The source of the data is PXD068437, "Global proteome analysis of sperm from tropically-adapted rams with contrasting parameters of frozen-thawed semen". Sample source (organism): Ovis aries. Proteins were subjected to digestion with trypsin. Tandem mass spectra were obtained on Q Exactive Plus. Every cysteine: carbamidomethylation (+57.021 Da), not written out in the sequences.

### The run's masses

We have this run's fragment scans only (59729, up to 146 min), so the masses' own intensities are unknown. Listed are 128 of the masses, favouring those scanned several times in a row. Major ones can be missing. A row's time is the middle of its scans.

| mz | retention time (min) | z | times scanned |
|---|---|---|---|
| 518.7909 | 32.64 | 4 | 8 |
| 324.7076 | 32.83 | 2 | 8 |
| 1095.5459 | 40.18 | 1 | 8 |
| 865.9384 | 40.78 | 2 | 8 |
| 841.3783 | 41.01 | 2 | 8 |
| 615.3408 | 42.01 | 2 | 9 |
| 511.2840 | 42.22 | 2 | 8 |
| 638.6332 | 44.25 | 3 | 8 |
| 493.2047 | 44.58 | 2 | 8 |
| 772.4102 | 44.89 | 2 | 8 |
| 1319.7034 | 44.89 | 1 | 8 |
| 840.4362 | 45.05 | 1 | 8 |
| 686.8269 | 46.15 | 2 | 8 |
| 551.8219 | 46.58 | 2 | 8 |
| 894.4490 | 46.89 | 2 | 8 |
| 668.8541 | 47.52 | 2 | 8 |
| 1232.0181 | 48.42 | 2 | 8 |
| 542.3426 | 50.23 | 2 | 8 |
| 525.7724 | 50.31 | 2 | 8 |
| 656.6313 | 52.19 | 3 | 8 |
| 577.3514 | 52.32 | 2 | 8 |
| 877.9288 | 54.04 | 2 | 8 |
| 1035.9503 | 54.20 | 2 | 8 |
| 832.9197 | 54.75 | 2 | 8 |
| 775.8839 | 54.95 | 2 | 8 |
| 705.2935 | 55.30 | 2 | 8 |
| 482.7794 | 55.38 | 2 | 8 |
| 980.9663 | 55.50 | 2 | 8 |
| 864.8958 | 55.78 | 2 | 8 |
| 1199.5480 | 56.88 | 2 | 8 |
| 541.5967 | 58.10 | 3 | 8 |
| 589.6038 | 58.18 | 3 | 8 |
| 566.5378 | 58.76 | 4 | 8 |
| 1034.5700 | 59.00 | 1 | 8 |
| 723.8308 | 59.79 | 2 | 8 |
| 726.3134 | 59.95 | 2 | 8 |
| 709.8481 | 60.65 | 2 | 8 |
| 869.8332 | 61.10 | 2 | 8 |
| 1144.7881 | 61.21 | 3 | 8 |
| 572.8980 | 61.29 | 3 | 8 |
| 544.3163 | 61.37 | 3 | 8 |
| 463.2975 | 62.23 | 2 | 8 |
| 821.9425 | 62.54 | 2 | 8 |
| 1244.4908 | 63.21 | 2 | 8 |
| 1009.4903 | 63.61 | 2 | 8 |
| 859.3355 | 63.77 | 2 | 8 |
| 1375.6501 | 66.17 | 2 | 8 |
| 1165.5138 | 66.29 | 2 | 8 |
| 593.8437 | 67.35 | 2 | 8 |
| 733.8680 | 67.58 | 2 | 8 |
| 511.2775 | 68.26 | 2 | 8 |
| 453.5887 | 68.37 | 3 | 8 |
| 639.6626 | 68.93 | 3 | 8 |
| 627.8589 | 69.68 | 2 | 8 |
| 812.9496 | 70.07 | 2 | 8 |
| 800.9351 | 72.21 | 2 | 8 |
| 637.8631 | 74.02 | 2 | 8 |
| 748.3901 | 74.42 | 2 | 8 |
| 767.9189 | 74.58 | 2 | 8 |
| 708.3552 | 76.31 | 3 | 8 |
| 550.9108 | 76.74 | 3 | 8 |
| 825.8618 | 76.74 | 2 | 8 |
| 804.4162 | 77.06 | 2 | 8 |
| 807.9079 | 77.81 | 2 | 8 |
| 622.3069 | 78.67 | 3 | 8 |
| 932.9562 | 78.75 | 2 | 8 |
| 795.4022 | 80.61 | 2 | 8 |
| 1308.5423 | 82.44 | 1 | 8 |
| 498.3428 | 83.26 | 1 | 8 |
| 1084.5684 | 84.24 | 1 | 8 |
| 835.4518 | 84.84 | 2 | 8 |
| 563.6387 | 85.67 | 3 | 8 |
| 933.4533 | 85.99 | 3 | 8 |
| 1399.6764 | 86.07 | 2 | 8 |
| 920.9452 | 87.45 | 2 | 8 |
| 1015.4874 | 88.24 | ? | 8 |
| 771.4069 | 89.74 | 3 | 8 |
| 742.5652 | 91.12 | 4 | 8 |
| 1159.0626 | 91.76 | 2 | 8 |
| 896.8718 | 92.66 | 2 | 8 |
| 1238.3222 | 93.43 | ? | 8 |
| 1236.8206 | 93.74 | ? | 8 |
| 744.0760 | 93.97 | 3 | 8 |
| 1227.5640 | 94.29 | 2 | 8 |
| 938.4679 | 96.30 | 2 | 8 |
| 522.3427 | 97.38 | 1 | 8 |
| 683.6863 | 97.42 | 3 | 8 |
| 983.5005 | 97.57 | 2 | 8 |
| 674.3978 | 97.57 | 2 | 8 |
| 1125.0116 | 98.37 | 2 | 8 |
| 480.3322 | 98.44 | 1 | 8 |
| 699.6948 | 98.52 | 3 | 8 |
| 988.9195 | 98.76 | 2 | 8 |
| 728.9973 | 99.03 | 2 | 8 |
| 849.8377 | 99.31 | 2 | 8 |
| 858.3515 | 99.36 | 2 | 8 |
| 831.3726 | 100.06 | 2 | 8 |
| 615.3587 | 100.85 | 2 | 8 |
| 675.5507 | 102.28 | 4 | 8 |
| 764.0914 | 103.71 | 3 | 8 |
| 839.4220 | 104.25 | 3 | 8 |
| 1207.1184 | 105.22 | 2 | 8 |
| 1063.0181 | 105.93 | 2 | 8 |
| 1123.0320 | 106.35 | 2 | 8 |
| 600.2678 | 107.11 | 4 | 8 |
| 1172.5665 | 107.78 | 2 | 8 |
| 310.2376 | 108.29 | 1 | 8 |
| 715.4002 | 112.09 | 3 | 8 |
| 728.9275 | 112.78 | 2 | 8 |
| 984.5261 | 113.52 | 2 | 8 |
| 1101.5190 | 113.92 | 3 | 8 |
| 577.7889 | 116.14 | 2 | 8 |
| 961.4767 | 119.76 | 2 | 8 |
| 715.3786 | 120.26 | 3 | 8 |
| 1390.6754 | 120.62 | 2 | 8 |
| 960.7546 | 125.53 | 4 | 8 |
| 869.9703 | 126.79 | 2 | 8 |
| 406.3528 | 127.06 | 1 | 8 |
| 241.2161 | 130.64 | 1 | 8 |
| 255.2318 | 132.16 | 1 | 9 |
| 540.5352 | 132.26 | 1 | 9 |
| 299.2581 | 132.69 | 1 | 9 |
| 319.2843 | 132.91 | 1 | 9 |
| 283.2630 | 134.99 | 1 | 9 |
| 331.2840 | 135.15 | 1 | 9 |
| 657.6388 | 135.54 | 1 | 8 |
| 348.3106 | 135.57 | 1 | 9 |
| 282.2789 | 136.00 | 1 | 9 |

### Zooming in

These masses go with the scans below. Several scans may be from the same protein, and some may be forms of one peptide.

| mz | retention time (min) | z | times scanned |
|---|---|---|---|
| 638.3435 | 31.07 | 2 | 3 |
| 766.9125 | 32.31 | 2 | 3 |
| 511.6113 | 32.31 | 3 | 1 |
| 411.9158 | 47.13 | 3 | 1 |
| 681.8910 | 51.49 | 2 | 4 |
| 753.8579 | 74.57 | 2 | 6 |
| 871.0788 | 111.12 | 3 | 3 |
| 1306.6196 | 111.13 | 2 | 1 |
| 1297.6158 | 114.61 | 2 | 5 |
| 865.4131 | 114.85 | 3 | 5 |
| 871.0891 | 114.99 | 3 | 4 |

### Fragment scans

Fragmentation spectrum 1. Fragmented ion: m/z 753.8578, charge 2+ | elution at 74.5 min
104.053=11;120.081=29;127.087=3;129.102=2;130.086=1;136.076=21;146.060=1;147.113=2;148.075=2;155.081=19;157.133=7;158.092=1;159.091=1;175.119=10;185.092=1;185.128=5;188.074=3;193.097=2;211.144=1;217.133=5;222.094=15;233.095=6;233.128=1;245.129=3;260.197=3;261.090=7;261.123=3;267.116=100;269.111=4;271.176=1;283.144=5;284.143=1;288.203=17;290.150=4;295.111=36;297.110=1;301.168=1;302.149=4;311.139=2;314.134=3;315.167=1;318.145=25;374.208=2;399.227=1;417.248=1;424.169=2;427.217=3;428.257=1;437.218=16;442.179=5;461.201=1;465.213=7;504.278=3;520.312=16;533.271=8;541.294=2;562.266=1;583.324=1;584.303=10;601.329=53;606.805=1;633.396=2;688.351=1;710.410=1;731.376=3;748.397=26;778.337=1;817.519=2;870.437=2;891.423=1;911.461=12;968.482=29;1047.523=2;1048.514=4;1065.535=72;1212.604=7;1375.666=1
Best match: MYFPGYFPSELR, probability 0.99
Protein: IZUMO family member 4 (IZUMO4, A0AC11CFB1)
Identified fragments: 104.053 (imm M), 120.081 (imm F), 127.087 (int PG-CO), 136.076 (imm Y), 155.081 (int PG), 158.092 (y1-NH3), 175.119 (y1), 185.092 (int PS), 217.133 (int FP-CO), 245.129 (int FP), 267.116 (a2), 271.176 (y2-NH3), 283.144 (int YF-CO), 288.203 (y2), 295.111 (b2), 302.149 (int FPG), 311.139 (int YF), 314.134 (int PSE), 318.145 (int PGY), 417.248 (y3), 424.169 (b3-H2O), 427.217 (int PSEL), 442.179 (b3), 461.201 (int FPSE), 465.213 (int YFPG), 504.278 (y4), 533.271 (y9++), 562.266 (int PGYFP), 583.324 (y5-H2O), 584.303 (y5-NH3), 601.329 (y5), 606.805 (y10++), 731.376 (y6-NH3), 748.397 (y6), 911.461 (y7), 968.482 (y8), 1047.523 (y9-H2O), 1048.514 (y9-NH3), 1065.535 (y9), 1212.604 (y10), 1375.666 (y11)

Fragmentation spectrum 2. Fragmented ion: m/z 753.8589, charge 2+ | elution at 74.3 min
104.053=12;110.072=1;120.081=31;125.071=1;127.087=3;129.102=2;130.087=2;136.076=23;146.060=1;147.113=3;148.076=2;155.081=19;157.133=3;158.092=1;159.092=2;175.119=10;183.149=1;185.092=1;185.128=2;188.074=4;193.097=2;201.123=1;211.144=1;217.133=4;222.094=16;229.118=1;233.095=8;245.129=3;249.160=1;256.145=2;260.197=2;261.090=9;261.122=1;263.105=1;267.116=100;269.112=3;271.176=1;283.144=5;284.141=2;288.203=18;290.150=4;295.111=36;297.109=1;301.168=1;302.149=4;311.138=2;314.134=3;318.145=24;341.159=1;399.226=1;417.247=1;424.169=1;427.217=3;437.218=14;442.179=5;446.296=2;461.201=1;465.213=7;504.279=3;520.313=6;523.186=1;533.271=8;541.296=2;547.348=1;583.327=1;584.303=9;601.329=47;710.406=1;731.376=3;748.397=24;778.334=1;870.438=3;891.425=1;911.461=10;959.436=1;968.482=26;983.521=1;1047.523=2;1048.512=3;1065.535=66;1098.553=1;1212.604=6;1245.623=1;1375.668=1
Same precursor as scan 1 and at about the same time. Shared peaks include scan 1's y5, y6, y7, y8, y9, y9++, y10 and y11.
Best match: MYFPGYFPSELR, probability 0.99
Protein: IZUMO family member 4 (IZUMO4, A0AC11CFB1)
Identified fragments: 104.053 (imm M), 120.081 (imm F), 127.087 (int PG-CO), 136.076 (imm Y), 155.081 (int PG), 158.092 (y1-NH3), 175.119 (y1), 185.092 (int PS), 217.133 (int FP-CO), 245.129 (int FP), 267.116 (a2), 271.176 (y2-NH3), 283.144 (int YF-CO), 288.203 (y2), 295.111 (b2), 302.149 (int FPG), 311.138 (int YF), 314.134 (int PSE), 318.145 (int PGY), 417.247 (y3), 424.169 (b3-H2O), 427.217 (int PSEL), 442.179 (b3), 461.201 (int FPSE), 465.213 (int YFPG), 504.279 (y4), 533.271 (y9++), 584.303 (y5-NH3), 601.329 (y5), 731.376 (y6-NH3), 748.397 (y6), 911.461 (y7), 968.482 (y8), 1047.523 (y9-H2O), 1048.512 (y9-NH3), 1065.535 (y9), 1212.604 (y10), 1375.668 (y11)
Looks chimeric with: MEFDICYTSVLK, 2+, precursor 753.36. Ions: 147.113 (y1), 260.197 (y2), 261.090 (b2), 446.296 (y4), 523.186 (b4), 547.348 (y5), 710.406 (y6), 870.438 (y7), 983.521 (y8), 1098.553 (y9), 1245.623 (y10)

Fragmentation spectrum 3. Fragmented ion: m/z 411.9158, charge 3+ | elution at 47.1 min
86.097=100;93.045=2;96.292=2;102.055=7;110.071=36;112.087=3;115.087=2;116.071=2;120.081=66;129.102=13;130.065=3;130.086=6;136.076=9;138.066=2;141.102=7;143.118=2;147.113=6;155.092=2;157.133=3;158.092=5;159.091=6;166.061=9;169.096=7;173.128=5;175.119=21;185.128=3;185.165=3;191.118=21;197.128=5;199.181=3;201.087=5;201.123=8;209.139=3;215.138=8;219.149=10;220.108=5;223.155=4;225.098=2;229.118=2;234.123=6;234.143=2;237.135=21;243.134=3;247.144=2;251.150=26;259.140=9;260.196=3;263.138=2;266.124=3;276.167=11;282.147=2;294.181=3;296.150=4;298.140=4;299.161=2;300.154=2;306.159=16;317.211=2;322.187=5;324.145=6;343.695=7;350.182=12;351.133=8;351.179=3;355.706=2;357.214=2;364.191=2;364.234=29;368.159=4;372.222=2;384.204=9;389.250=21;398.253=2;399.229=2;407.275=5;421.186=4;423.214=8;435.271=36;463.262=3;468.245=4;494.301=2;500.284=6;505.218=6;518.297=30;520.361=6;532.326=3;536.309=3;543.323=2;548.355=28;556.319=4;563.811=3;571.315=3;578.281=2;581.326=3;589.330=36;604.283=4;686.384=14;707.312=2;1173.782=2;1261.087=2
Best match: LHLAIPAEITR, probability 0.99
Protein: IZUMO family member 4 (IZUMO4, A0AC11CFB1)
Identified fragments: 86.097 (imm L/I), 102.055 (imm E), 110.071 (imm H), 112.087 (imm R-NH3), 141.102 (int PA-CO), 157.133 (int LA-CO), 158.092 (y1-NH3), 169.096 (int PA), 175.119 (y1), 185.128 (int LA), 197.128 (int IT-H2O), 201.087 (int AE), 215.138 (int IT), 223.155 (a2), 243.134 (int EI), 251.150 (b2), 259.140 (y2-NH3), 276.167 (y2), 298.140 (int PAE), 322.187 (int HLA), 343.695 (y6++), 364.234 (b3), 372.222 (y3-NH3), 389.250 (y3), 407.275 (a4), 435.271 (b4), 500.284 (y4-H2O), 518.297 (y4), 520.361 (a5), 548.355 (b5), 571.315 (y5-H2O), 589.330 (y5), 686.384 (y6)

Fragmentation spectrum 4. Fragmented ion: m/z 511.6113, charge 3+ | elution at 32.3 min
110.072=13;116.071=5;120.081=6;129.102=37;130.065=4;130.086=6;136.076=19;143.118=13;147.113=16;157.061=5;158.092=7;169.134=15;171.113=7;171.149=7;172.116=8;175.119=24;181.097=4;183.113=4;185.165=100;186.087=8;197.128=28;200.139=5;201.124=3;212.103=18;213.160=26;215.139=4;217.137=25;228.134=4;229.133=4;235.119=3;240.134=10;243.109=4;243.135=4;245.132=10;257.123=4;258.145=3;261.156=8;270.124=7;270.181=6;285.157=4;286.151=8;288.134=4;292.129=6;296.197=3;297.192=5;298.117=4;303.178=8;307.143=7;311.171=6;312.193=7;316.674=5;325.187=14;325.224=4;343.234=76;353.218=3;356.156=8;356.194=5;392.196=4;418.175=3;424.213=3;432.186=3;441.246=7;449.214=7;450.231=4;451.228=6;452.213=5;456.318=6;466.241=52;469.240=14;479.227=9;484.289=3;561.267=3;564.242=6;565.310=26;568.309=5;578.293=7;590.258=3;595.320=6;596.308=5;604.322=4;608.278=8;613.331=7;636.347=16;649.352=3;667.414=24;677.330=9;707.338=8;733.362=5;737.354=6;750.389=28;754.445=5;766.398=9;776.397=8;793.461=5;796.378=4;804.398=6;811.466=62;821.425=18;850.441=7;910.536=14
Best match: EKLNQVANAVYQR, probability 0.99
Protein: IZUMO family member 4 (IZUMO4, A0AC11CFB1)
Identified fragments: 136.076 (imm Y), 158.092 (y1-NH3), 175.119 (y1), 240.134 (b2-H2O), 257.123 (int ANA), 258.145 (b2), 285.157 (int VAN), 286.151 (y2-NH3), 303.178 (y2), 343.234 (a3), 353.218 (b3-H2O), 356.194 (int LNQ), 449.214 (y3-NH3), 466.241 (y3), 484.289 (int KLNQ), 565.310 (y4), 595.320 (b5-H2O), 596.308 (b5-NH3), 613.331 (b5), 636.347 (y5), 733.362 (y6-NH3), 750.389 (y6), 804.398 (y7-NH3), 821.425 (y7)
Looks chimeric with: IVGSPNIPVK, 2+, precursor 512.31. Ions: 147.113 (y1), 213.160 (b2), 270.181 (b3), 456.318 (y4), 568.309 (b6), 667.414 (y6), 754.445 (y7), 811.466 (y8), 910.536 (y9)

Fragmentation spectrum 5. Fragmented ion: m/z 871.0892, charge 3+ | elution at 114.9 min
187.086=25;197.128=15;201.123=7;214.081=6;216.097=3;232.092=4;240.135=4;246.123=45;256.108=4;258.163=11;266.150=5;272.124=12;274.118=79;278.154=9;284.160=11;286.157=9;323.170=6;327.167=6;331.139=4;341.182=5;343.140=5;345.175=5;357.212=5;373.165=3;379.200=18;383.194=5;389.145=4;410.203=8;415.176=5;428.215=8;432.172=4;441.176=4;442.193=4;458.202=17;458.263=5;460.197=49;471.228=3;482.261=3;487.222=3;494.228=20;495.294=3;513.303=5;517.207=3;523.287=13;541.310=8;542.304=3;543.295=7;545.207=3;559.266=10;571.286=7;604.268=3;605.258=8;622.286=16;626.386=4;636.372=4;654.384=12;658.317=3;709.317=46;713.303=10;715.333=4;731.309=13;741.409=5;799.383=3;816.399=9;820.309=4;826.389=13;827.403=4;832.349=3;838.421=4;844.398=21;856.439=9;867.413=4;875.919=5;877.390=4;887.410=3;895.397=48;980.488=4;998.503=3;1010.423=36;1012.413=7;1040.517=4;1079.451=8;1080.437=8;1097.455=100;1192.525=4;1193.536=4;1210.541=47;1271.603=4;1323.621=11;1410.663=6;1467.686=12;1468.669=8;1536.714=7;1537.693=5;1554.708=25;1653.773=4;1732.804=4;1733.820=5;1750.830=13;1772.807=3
Best match: SWWVGDIP(+15.99)VSGSLLSDWSQDTMK picked at isotope +1, probability 0.35
Protein: IZUMO family member 4 (IZUMO4, A0AC11CFB1), if the peptide is right
Identified fragments: 201.123 (int SL), 214.081 (int SGS-H2O), 216.097 (int SQ), 232.092 (int SGS), 246.123 (a2), 256.108 (b2-H2O), 272.124 (int VGD), 274.118 (b2), 278.154 (y2), 286.157 (int WV), 345.175 (int SGSL), 373.165 (int WW), 379.200 (y3), 389.145 (int SDW), 432.172 (int SQDT), 458.202 (int WVGD), 460.197 (b3), 494.228 (y4), 517.207 (int DWSQ), 559.266 (b4), 605.258 (y5-NH3), 622.286 (y5), 709.317 (y6), 713.303 (b6-H2O), 731.309 (b6), 816.399 (a7), 826.389 (b7-H2O), 844.398 (b7), 877.390 (y7-H2O), 895.397 (y7), 1010.423 (y8), 1079.451 (y9-H2O), 1080.437 (y9-NH3), 1097.455 (y9), 1192.525 (y10-H2O), 1193.536 (y10-H2O 13C), 1210.541 (y10), 1323.621 (y11), 1410.663 (y12), 1467.686 (y13), 1537.693 (y14-NH3), 1554.708 (y14), 1653.773 (y15)

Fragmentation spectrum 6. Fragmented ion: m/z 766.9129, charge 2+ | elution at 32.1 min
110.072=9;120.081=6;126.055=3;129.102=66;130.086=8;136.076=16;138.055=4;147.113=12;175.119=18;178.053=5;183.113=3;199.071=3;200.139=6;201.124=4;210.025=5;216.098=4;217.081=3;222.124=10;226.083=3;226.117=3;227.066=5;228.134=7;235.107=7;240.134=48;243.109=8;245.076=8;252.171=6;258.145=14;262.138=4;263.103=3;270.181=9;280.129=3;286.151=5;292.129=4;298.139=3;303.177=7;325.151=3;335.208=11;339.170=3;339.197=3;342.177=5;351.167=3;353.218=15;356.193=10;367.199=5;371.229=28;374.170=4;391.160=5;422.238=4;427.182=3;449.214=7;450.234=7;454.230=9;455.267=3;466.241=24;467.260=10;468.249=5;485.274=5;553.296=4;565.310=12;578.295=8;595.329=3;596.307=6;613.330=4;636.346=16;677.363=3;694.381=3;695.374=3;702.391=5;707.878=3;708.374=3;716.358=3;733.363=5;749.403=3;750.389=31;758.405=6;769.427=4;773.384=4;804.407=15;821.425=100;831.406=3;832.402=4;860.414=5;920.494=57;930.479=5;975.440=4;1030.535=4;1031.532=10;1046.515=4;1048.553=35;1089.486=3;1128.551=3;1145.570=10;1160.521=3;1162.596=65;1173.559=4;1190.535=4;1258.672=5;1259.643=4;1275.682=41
The same neutral mass as scan 4, in a different charge state and at about the same time. The peaks in common include that scan's b5, y1, y2, y3, y4, y5, y6 and y7.
Best match: EKLNQVANAVYQR, probability 0.99
Protein: IZUMO family member 4 (IZUMO4, A0AC11CFB1)
Identified fragments: 136.076 (imm Y), 175.119 (y1), 200.139 (int LN-CO), 228.134 (int LN), 240.134 (b2-H2O), 243.109 (int NQ), 258.145 (b2), 286.151 (y2-NH3), 292.129 (int YQ), 303.177 (y2), 342.177 (int NQV), 353.218 (b3-H2O), 356.193 (int LNQ), 371.229 (b3), 449.214 (y3-NH3), 466.241 (y3), 467.260 (b4-H2O), 468.249 (b4-NH3), 485.274 (b4), 565.310 (y4), 596.307 (b5-NH3), 613.330 (b5), 636.346 (y5), 694.381 (b6-H2O), 695.374 (b6-NH3), 702.391 (y12++), 733.363 (y6-NH3), 750.389 (y6), 758.405 (precursor-NH3++), 804.407 (y7-NH3), 821.425 (y7), 920.494 (y8), 1031.532 (y9-NH3), 1048.553 (y9), 1145.570 (y10-NH3), 1162.596 (y10), 1275.682 (y11)
Looks chimeric with: EDVTDNSGYVSGYK, 2+, precursor 767.34. Ions: 147.113 (y1), 245.076 (b2), 367.199 (y3), 454.230 (y4), 553.296 (y5), 716.358 (y6), 773.384 (y7), 860.414 (y8), 1089.486 (y10), 1190.535 (y11)

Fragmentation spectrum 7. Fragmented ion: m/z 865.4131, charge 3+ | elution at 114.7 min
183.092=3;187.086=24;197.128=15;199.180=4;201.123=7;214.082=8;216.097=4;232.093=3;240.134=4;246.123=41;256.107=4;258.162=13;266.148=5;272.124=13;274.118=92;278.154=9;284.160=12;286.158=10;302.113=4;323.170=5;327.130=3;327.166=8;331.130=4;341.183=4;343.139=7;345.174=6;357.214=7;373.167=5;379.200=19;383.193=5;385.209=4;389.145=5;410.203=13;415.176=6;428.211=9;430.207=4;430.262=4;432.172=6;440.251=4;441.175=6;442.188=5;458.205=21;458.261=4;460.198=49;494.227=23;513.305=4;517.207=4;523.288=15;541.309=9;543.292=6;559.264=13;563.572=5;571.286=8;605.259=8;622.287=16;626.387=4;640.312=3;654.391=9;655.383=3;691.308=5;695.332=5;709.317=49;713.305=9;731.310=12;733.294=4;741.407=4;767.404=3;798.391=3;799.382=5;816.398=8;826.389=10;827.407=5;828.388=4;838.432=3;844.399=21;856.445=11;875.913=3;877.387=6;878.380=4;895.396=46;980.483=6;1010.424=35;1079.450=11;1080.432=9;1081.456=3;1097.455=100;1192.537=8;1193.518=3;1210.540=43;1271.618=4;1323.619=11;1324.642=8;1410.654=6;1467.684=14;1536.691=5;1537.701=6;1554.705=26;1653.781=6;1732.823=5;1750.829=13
Best match: SWWVGDIPVSGSLLSDWSQDTMK, probability 0.99
Protein: IZUMO family member 4 (IZUMO4, A0AC11CFB1)
Identified fragments: 197.128 (int PV), 201.123 (int SL), 214.082 (int SGS-H2O), 216.097 (int SQ), 232.093 (int SGS), 246.123 (a2), 256.107 (b2-H2O), 266.148 (int PVS-H2O), 272.124 (int VGD), 274.118 (b2), 278.154 (y2), 284.160 (int PVS), 302.113 (int DW), 341.183 (int PVSG), 345.174 (int SGSL), 373.167 (int WW), 379.200 (y3), 383.193 (int GDIP), 385.209 (int VGDI), 389.145 (int SDW), 428.211 (int PVSGS), 432.172 (int SQDT), 442.188 (b3-H2O), 458.205 (int WVGD), 460.198 (b3), 494.227 (y4), 517.207 (int DWSQ), 559.264 (b4), 605.259 (y5-NH3), 622.287 (y5), 691.308 (y6-H2O), 709.317 (y6), 713.305 (b6-H2O), 731.310 (b6), 816.398 (a7), 826.389 (b7-H2O), 844.399 (b7), 875.913 (y16++), 877.387 (y7-H2O), 878.380 (y7-NH3), 895.396 (y7), 1010.424 (y8), 1079.450 (y9-H2O), 1080.432 (y9-NH3), 1097.455 (y9), 1192.537 (y10-H2O), 1193.518 (y10-NH3), 1210.540 (y10), 1323.619 (y11), 1410.654 (y12), 1467.684 (y13), 1536.691 (y14-H2O), 1537.701 (y14-H2O 13C), 1554.705 (y14), 1653.781 (y15), 1732.823 (y16-H2O), 1750.829 (y16)

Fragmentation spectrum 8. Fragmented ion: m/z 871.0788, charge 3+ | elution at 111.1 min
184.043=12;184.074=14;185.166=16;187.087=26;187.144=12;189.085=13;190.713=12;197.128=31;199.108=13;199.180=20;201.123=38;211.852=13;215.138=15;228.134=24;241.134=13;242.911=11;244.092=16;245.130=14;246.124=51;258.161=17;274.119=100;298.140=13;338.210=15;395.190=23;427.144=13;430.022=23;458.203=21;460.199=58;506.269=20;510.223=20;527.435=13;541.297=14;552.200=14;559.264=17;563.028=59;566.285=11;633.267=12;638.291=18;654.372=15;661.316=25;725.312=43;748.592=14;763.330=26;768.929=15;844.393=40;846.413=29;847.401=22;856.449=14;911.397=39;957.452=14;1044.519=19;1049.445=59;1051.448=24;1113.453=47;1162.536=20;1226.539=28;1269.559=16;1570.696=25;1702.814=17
Best match: SWWVGDIPVSGSLLSDWSQDTM(+15.99)K picked at isotope +1, probability 0.99
Protein: IZUMO family member 4 (IZUMO4, A0AC11CFB1)
Identified fragments: 246.124 (a2), 274.119 (b2), 395.190 (y3), 458.203 (int WVGD), 460.199 (b3), 510.223 (y4), 541.297 (int PVSGSL), 559.264 (b4), 638.291 (y5), 661.316 (y11-H2O++), 725.312 (y6), 844.393 (b7), 847.401 (y7-CH4SO), 911.397 (y7), 1113.453 (y9), 1162.536 (y10-CH4SO), 1226.539 (y10), 1570.696 (y14)

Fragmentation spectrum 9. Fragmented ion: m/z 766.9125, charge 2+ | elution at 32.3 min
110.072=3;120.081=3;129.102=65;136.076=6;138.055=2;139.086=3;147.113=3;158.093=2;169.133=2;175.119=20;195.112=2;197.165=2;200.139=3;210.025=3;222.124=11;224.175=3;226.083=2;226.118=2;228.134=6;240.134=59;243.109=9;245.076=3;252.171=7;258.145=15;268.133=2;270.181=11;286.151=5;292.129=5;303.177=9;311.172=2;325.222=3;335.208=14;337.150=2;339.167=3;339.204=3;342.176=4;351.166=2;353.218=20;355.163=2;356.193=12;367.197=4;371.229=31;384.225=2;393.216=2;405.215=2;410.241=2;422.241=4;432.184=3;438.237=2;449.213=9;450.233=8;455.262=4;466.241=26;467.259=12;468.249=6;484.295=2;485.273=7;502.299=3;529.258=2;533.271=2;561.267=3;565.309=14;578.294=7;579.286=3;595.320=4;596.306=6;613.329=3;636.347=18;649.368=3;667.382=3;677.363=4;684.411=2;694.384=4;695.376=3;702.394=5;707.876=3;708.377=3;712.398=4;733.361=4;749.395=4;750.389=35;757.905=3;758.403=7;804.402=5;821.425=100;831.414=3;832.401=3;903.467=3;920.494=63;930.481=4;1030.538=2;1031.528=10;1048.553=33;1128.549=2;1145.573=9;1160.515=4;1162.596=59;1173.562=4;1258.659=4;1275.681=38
Same precursor as scan 6 and at about the same time. The peaks in common include that scan's y5, y6, y7, y8, y9, y10, y11 and y12++.
Best match: EKLNQVANAVYQR, probability 0.99
Protein: IZUMO family member 4 (IZUMO4, A0AC11CFB1)
Identified fragments: 136.076 (imm Y), 158.093 (y1-NH3), 175.119 (y1), 200.139 (int LN-CO), 228.134 (int LN), 240.134 (b2-H2O), 243.109 (int NQ), 258.145 (b2), 286.151 (y2-NH3), 292.129 (int YQ), 303.177 (y2), 342.176 (int NQV), 353.218 (b3-H2O), 356.193 (int LNQ), 371.229 (b3), 449.213 (y3-NH3), 455.262 (int LNQV), 466.241 (y3), 467.259 (b4-H2O), 468.249 (b4-NH3), 485.273 (b4), 565.309 (y4), 595.320 (b5-H2O), 596.306 (b5-NH3), 613.329 (b5), 636.347 (y5), 694.384 (b6-H2O), 695.376 (b6-NH3), 702.394 (y12++), 712.398 (b6), 733.361 (y6-NH3), 750.389 (y6), 757.905 (precursor-H2O++), 758.403 (precursor-NH3++), 804.402 (y7-NH3), 821.425 (y7), 903.467 (y8-NH3), 920.494 (y8), 1031.528 (y9-NH3), 1048.553 (y9), 1145.573 (y10-NH3), 1162.596 (y10), 1258.659 (y11-NH3), 1275.681 (y11)

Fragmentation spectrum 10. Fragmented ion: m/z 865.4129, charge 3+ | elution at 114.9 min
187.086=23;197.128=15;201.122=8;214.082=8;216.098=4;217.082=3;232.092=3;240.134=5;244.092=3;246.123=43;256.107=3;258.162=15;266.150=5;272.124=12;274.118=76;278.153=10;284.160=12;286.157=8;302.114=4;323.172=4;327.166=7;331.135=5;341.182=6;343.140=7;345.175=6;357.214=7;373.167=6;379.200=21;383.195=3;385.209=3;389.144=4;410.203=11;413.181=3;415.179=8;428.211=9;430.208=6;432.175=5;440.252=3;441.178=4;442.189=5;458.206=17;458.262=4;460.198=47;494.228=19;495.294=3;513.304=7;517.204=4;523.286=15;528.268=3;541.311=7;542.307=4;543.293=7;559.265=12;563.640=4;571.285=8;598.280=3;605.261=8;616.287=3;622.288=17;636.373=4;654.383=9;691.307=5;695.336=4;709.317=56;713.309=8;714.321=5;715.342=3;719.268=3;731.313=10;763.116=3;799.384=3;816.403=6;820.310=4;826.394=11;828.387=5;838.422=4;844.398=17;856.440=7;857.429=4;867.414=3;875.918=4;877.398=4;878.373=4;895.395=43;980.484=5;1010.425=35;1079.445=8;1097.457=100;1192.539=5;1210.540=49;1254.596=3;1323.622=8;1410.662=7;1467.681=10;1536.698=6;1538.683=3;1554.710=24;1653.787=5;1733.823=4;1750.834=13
The same precursor as scan 7 and at about the same time. Recurring here: that scan's y10, y11, y12, y13, y14, y15, y16 and y16++.
Best match: SWWVGDIPVSGSLLSDWSQDTMK, probability 0.99
Protein: IZUMO family member 4 (IZUMO4, A0AC11CFB1)
Identified fragments: 197.128 (int PV), 201.122 (int SL), 214.082 (int SGS-H2O), 216.098 (int SQ), 217.082 (int DT), 232.092 (int SGS), 244.092 (int QD), 246.123 (a2), 256.107 (b2-H2O), 258.162 (int WV-CO), 266.150 (int PVS-H2O), 272.124 (int VGD), 274.118 (b2), 278.153 (y2), 284.160 (int PVS), 286.157 (int WV), 302.114 (int DW), 341.182 (int PVSG), 345.175 (int SGSL), 373.167 (int WW), 379.200 (y3), 383.195 (int GDIP), 385.209 (int VGDI), 389.144 (int SDW), 428.211 (int PVSGS), 432.175 (int SQDT), 442.189 (b3-H2O), 458.206 (int WVGD), 460.198 (b3), 494.228 (y4), 517.204 (int DWSQ), 559.265 (b4), 598.280 (b5-H2O), 605.261 (y5-NH3), 616.287 (b5), 622.288 (y5), 691.307 (y6-H2O), 709.317 (y6), 713.309 (b6-H2O), 731.313 (b6), 816.403 (a7), 826.394 (b7-H2O), 844.398 (b7), 867.414 (y16-NH3++), 875.918 (y16++), 878.373 (y7-NH3), 895.395 (y7), 1010.425 (y8), 1079.445 (y9-H2O), 1097.457 (y9), 1192.539 (y10-H2O), 1210.540 (y10), 1323.622 (y11), 1410.662 (y12), 1467.681 (y13), 1536.698 (y14-H2O), 1554.710 (y14), 1653.787 (y15), 1750.834 (y16)

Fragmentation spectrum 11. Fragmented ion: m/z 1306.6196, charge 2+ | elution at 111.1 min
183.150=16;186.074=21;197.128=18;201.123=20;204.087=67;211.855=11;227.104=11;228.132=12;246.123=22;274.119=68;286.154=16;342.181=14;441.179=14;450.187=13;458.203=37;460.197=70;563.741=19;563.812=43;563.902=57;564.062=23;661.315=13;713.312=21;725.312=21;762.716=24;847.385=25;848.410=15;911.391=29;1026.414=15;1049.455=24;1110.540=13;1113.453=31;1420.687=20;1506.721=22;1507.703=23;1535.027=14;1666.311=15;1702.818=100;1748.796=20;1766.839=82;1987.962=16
Best match: SWWVGDIPVSGSLLSDWSQDTM(+15.99)K picked at isotope +2, probability 0.90
Protein: IZUMO family member 4 (IZUMO4, A0AC11CFB1)
Identified fragments: 246.123 (a2), 274.119 (b2), 458.203 (int WVGD), 460.197 (b3), 661.315 (y11-H2O++), 713.312 (b6-H2O), 725.312 (y6), 911.391 (y7), 1026.414 (y8), 1049.455 (y9-CH4SO), 1113.453 (y9), 1702.818 (y16-CH4SO), 1748.796 (y16-H2O), 1766.839 (y16), 1987.962 (y19-CH4SO)

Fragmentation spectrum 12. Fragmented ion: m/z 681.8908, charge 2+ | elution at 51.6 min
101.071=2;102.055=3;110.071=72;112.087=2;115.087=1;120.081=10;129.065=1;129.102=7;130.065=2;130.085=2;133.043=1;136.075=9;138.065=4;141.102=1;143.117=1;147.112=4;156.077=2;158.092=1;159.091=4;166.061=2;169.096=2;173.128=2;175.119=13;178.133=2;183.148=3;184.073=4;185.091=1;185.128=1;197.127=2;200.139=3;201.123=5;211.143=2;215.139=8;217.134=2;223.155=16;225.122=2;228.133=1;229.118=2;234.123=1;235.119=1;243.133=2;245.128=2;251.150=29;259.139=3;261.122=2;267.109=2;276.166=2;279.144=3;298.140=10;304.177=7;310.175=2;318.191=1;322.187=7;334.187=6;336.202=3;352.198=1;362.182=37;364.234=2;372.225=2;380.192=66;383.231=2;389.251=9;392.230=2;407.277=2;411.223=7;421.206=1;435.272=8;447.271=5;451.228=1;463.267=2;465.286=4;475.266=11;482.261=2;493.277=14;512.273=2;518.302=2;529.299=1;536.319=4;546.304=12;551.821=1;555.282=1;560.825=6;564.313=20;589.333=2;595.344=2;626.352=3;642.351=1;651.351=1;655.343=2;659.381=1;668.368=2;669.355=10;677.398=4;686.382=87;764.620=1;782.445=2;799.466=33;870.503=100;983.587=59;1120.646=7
Relative to scan 3, the neutral mass is about 129.04 Da heavier. The peaks in common include scan 3's y1, y2, y3, y5 and y6. Moved by the same mass: that scan's b2 to 380.192 (b3 here), b3 to 493.277 (b4 here), b4 to 564.313 (b5 here), b5 to 677.398 (b6 here).
Best match: ELHLAIPAEITR, probability 0.99
Protein: IZUMO family member 4 (IZUMO4, A0AC11CFB1)
Identified fragments: 102.055 (a1), 110.071 (imm H), 112.087 (imm R-NH3), 141.102 (int PA-CO), 158.092 (y1-NH3), 169.096 (int PA), 175.119 (y1), 183.148 (int IP-CO), 185.128 (int LA), 211.143 (int IP), 215.139 (a2), 223.155 (int LH-CO), 225.122 (b2-H2O), 243.133 (b2), 251.150 (int LH), 259.139 (y2-NH3), 276.166 (y2), 298.140 (int PAE), 322.187 (int HLA), 352.198 (a3), 362.182 (b3-H2O), 364.234 (int LHL), 372.225 (y3-NH3), 380.192 (b3), 389.251 (y3), 411.223 (int IPAE), 435.272 (int LHLA), 475.266 (b4-H2O), 493.277 (b4), 512.273 (int PAEIT), 536.319 (a5), 546.304 (b5-H2O), 551.821 (y10-H2O++), 560.825 (y10++), 564.313 (b5), 589.333 (y5), 659.381 (b6-H2O), 668.368 (y6-H2O), 669.355 (y6-NH3), 677.398 (b6), 686.382 (y6), 782.445 (y7-NH3), 799.466 (y7), 870.503 (y8), 983.587 (y9), 1120.646 (y10)

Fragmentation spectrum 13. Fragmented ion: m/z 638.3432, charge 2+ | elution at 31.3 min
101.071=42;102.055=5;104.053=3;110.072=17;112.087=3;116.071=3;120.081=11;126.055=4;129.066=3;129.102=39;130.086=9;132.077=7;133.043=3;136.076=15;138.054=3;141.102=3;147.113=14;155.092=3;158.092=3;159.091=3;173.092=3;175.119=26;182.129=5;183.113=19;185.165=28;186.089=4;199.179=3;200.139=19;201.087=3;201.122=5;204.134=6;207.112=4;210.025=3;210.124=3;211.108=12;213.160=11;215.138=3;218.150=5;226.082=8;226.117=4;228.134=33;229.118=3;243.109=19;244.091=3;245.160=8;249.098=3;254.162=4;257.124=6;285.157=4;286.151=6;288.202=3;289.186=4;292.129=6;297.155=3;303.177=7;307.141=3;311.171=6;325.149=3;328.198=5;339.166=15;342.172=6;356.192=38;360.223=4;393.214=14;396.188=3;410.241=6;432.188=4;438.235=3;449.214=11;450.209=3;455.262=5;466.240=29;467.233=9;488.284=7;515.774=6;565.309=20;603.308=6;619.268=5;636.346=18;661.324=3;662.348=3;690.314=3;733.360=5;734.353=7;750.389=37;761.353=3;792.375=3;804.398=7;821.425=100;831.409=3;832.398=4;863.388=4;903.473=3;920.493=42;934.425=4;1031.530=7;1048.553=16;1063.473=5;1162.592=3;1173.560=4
Against scan 9, the neutral mass is about 257.14 Da lighter. The peaks in common include scan 9's y3, y4, y5, y6, y7, y8, y9 and y10. Shifted by that mass: that scan's b4 to 228.134 (b2 here), b5 to 356.192 (b3 here), b6 to 455.262 (b4 here).
Best match: LNQVANAVYQR, probability 0.99
Protein: IZUMO family member 4 (IZUMO4, A0AC11CFB1)
Identified fragments: 101.071 (imm Q), 112.087 (imm R-NH3), 136.076 (imm Y), 158.092 (y1-NH3), 175.119 (y1), 186.089 (int AN), 200.139 (a2), 210.124 (b2-H2O), 211.108 (b2-NH3), 228.134 (b2), 243.109 (int NQ), 257.124 (int ANA), 285.157 (int VAN), 286.151 (y2-NH3), 292.129 (int YQ), 303.177 (y2), 328.198 (a3), 339.166 (b3-NH3), 356.192 (b3), 438.235 (b4-NH3), 449.214 (y3-NH3), 455.262 (b4), 466.240 (y3), 565.309 (y4), 636.346 (y5), 733.360 (y6-NH3), 750.389 (y6), 804.398 (y7-NH3), 821.425 (y7), 903.473 (y8-NH3), 920.493 (y8), 1031.530 (y9-NH3), 1048.553 (y9), 1162.592 (y10)
Looks chimeric with: LVEAEMDGAAAAK, 2+, precursor 638.32. Ions: 147.113 (y1), 213.160 (b2), 218.150 (y2), 289.186 (y3), 360.223 (y4), 488.284 (y6), 603.308 (y7), 734.353 (y8), 863.388 (y9), 934.425 (y10), 1063.473 (y11)

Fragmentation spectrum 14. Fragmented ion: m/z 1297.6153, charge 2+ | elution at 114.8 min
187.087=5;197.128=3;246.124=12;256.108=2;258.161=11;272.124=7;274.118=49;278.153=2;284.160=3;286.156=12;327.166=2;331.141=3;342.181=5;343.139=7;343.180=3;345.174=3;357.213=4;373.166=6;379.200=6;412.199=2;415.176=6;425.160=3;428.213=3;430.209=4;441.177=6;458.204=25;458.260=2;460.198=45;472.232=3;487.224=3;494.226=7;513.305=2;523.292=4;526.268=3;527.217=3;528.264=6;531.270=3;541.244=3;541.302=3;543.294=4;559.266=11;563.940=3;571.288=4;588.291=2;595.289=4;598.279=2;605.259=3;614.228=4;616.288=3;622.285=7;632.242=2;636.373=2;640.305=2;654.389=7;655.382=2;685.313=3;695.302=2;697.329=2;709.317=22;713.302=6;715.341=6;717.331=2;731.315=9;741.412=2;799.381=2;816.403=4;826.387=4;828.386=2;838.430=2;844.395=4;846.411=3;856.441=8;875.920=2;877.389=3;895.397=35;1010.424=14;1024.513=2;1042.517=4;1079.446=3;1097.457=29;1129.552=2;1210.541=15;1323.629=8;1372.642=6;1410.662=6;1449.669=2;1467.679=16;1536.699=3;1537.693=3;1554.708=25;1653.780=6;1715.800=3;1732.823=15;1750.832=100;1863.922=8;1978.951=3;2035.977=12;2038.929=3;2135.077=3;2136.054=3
The same neutral mass as scan 10, at another charge and at about the same time. Recurring here: scan 10's y10, y11, y12, y13, y14, y15, y16 and y16++.
Best match: SWWVGDIPVSGSLLSDWSQDTMK, probability 0.99
Protein: IZUMO family member 4 (IZUMO4, A0AC11CFB1)
Identified fragments: 197.128 (int PV), 246.124 (a2), 256.108 (b2-H2O), 258.161 (int WV-CO), 272.124 (int VGD), 274.118 (b2), 278.153 (y2), 284.160 (int PVS), 286.156 (int WV), 343.180 (int WVG), 345.174 (int SGSL), 373.166 (int WW), 379.200 (y3), 428.213 (int PVSGS), 458.204 (int WVGD), 460.198 (b3), 472.232 (int WWV), 494.226 (y4), 531.270 (a4), 541.302 (int PVSGSL), 559.266 (b4), 588.291 (a5), 598.279 (b5-H2O), 605.259 (y5-NH3), 616.288 (b5), 622.285 (y5), 709.317 (y6), 713.302 (b6-H2O), 731.315 (b6), 816.403 (a7), 826.387 (b7-H2O), 844.395 (b7), 875.920 (y16++), 877.389 (y7-H2O), 895.397 (y7), 1010.424 (y8), 1079.446 (y9-H2O), 1097.457 (y9), 1210.541 (y10), 1323.629 (y11), 1410.662 (y12), 1449.669 (y13-H2O), 1467.679 (y13), 1536.699 (y14-H2O), 1537.693 (y14-NH3), 1554.708 (y14), 1653.780 (y15), 1732.823 (y16-H2O), 1750.832 (y16), 1863.922 (y17), 1978.951 (y18), 2035.977 (y19)

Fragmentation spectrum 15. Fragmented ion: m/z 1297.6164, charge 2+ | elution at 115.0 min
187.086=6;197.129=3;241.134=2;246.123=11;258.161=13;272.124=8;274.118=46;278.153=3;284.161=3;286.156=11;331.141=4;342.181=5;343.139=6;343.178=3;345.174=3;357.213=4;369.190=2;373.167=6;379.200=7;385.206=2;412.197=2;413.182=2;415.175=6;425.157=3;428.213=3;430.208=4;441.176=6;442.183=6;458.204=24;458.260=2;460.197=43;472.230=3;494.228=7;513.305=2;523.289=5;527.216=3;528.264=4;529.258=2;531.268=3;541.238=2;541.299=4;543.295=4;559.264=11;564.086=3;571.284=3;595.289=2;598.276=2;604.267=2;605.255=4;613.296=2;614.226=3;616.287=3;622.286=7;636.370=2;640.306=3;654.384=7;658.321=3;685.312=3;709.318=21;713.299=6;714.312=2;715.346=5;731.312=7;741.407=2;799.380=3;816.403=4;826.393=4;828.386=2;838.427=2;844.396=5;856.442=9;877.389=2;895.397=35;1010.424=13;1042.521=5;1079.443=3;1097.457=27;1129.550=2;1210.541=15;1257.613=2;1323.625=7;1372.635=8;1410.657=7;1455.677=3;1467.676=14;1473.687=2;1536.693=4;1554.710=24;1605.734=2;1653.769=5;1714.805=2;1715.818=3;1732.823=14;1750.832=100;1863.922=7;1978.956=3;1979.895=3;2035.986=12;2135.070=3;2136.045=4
Same neutral mass as scan 7, at another charge and at about the same time. Shared peaks include scan 7's y9, y10, y11, y12, y13, y14, y15 and y16.
Best match: SWWVGDIPVSGSLLSDWSQDTMK, probability 0.99
Protein: IZUMO family member 4 (IZUMO4, A0AC11CFB1)
Identified fragments: 197.129 (int PV), 246.123 (a2), 258.161 (int WV-CO), 272.124 (int VGD), 274.118 (b2), 278.153 (y2), 284.161 (int PVS), 286.156 (int WV), 343.178 (int WVG), 345.174 (int SGSL), 373.167 (int WW), 379.200 (y3), 385.206 (int VGDI), 428.213 (int PVSGS), 442.183 (b3-H2O), 458.204 (int WVGD), 460.197 (b3), 494.228 (y4), 529.258 (int WWVG), 531.268 (a4), 541.299 (int PVSGSL), 559.264 (b4), 598.276 (b5-H2O), 605.255 (y5-NH3), 616.287 (b5), 622.286 (y5), 709.318 (y6), 713.299 (b6-H2O), 731.312 (b6), 816.403 (a7), 826.393 (b7-H2O), 844.396 (b7), 877.389 (y7-H2O), 895.397 (y7), 1010.424 (y8), 1079.443 (y9-H2O), 1097.457 (y9), 1210.541 (y10), 1323.625 (y11), 1410.657 (y12), 1467.676 (y13), 1536.693 (y14-H2O), 1554.710 (y14), 1653.769 (y15), 1732.823 (y16-H2O), 1750.832 (y16), 1863.922 (y17), 1978.956 (y18)

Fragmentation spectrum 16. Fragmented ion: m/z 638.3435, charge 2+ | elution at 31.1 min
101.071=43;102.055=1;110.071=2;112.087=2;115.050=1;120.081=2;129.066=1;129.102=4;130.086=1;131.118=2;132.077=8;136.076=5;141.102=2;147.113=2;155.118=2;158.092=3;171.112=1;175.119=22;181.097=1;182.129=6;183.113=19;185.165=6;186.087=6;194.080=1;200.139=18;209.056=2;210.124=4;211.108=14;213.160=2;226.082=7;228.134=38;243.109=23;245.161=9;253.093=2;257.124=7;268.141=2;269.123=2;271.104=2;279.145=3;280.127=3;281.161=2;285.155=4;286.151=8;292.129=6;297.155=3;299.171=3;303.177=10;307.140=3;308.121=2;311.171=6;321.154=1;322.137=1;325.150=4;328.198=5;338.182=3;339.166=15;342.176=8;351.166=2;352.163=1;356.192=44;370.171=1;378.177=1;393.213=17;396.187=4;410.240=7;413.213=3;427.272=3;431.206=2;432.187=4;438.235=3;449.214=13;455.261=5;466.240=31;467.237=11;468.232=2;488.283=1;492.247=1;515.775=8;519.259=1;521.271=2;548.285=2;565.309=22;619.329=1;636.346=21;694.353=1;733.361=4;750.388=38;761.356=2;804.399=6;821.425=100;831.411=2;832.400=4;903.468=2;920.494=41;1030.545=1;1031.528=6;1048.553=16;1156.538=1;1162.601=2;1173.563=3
Same precursor as scan 13 and at about the same time. Shared peaks include that scan's y3, y4, y5, y6, y7, y8, y9 and y10.
Best match: LNQVANAVYQR, probability 0.99
Protein: IZUMO family member 4 (IZUMO4, A0AC11CFB1)
Identified fragments: 101.071 (imm Q), 112.087 (imm R-NH3), 136.076 (imm Y), 158.092 (y1-NH3), 171.112 (int VA), 175.119 (y1), 186.087 (int AN), 200.139 (a2), 210.124 (b2-H2O), 211.108 (b2-NH3), 228.134 (b2), 243.109 (int NQ), 257.124 (int ANA), 285.155 (int VAN), 286.151 (y2-NH3), 292.129 (int YQ), 299.171 (int QVA), 303.177 (y2), 328.198 (a3), 338.182 (b3-H2O), 339.166 (b3-NH3), 342.176 (int NQV), 356.192 (b3), 413.213 (int NQVA), 438.235 (b4-NH3), 449.214 (y3-NH3), 455.261 (b4), 466.240 (y3), 548.285 (y4-NH3), 565.309 (y4), 636.346 (y5), 694.353 (b7-NH3), 733.361 (y6-NH3), 750.388 (y6), 804.399 (y7-NH3), 821.425 (y7), 903.468 (y8-NH3), 920.494 (y8), 1031.528 (y9-NH3), 1048.553 (y9), 1162.601 (y10)

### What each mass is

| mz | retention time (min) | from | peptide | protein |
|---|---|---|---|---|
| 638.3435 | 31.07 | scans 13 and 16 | LNQVANAVYQR | IZUMO4 |
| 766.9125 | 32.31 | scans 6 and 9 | EKLNQVANAVYQR | IZUMO4 |
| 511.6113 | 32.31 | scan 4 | EKLNQVANAVYQR | IZUMO4 |
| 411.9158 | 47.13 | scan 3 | LHLAIPAEITR | IZUMO4 |
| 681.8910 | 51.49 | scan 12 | ELHLAIPAEITR | IZUMO4 |
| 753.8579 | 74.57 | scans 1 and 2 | MYFPGYFPSELR | IZUMO4 |
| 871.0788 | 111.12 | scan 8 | SWWVGDIPVSGSLLSDWSQDTM(+15.99)K picked at isotope +1 | IZUMO4 |
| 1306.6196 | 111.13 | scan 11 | SWWVGDIPVSGSLLSDWSQDTM(+15.99)K picked at isotope +2 | IZUMO4 |
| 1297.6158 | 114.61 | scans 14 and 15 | SWWVGDIPVSGSLLSDWSQDTMK | IZUMO4 |
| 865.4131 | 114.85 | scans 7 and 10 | SWWVGDIPVSGSLLSDWSQDTMK | IZUMO4 |
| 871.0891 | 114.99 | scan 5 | SWWVGDIP(+15.99)VSGSLLSDWSQDTMK picked at isotope +1 (only a guess) | IZUMO4, if the peptide is right |

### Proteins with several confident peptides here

- Scans 1, 2, 3, 4, 6, 7, 8, 9, 10, 11, 12, 13, 14, 15 and 16: 6 peptides of IZUMO family member 4 (IZUMO4, A0AC11CFB1). These scans cover residues 39-86 and 95-106 of its 213 residues. Scan 5 may belong here too.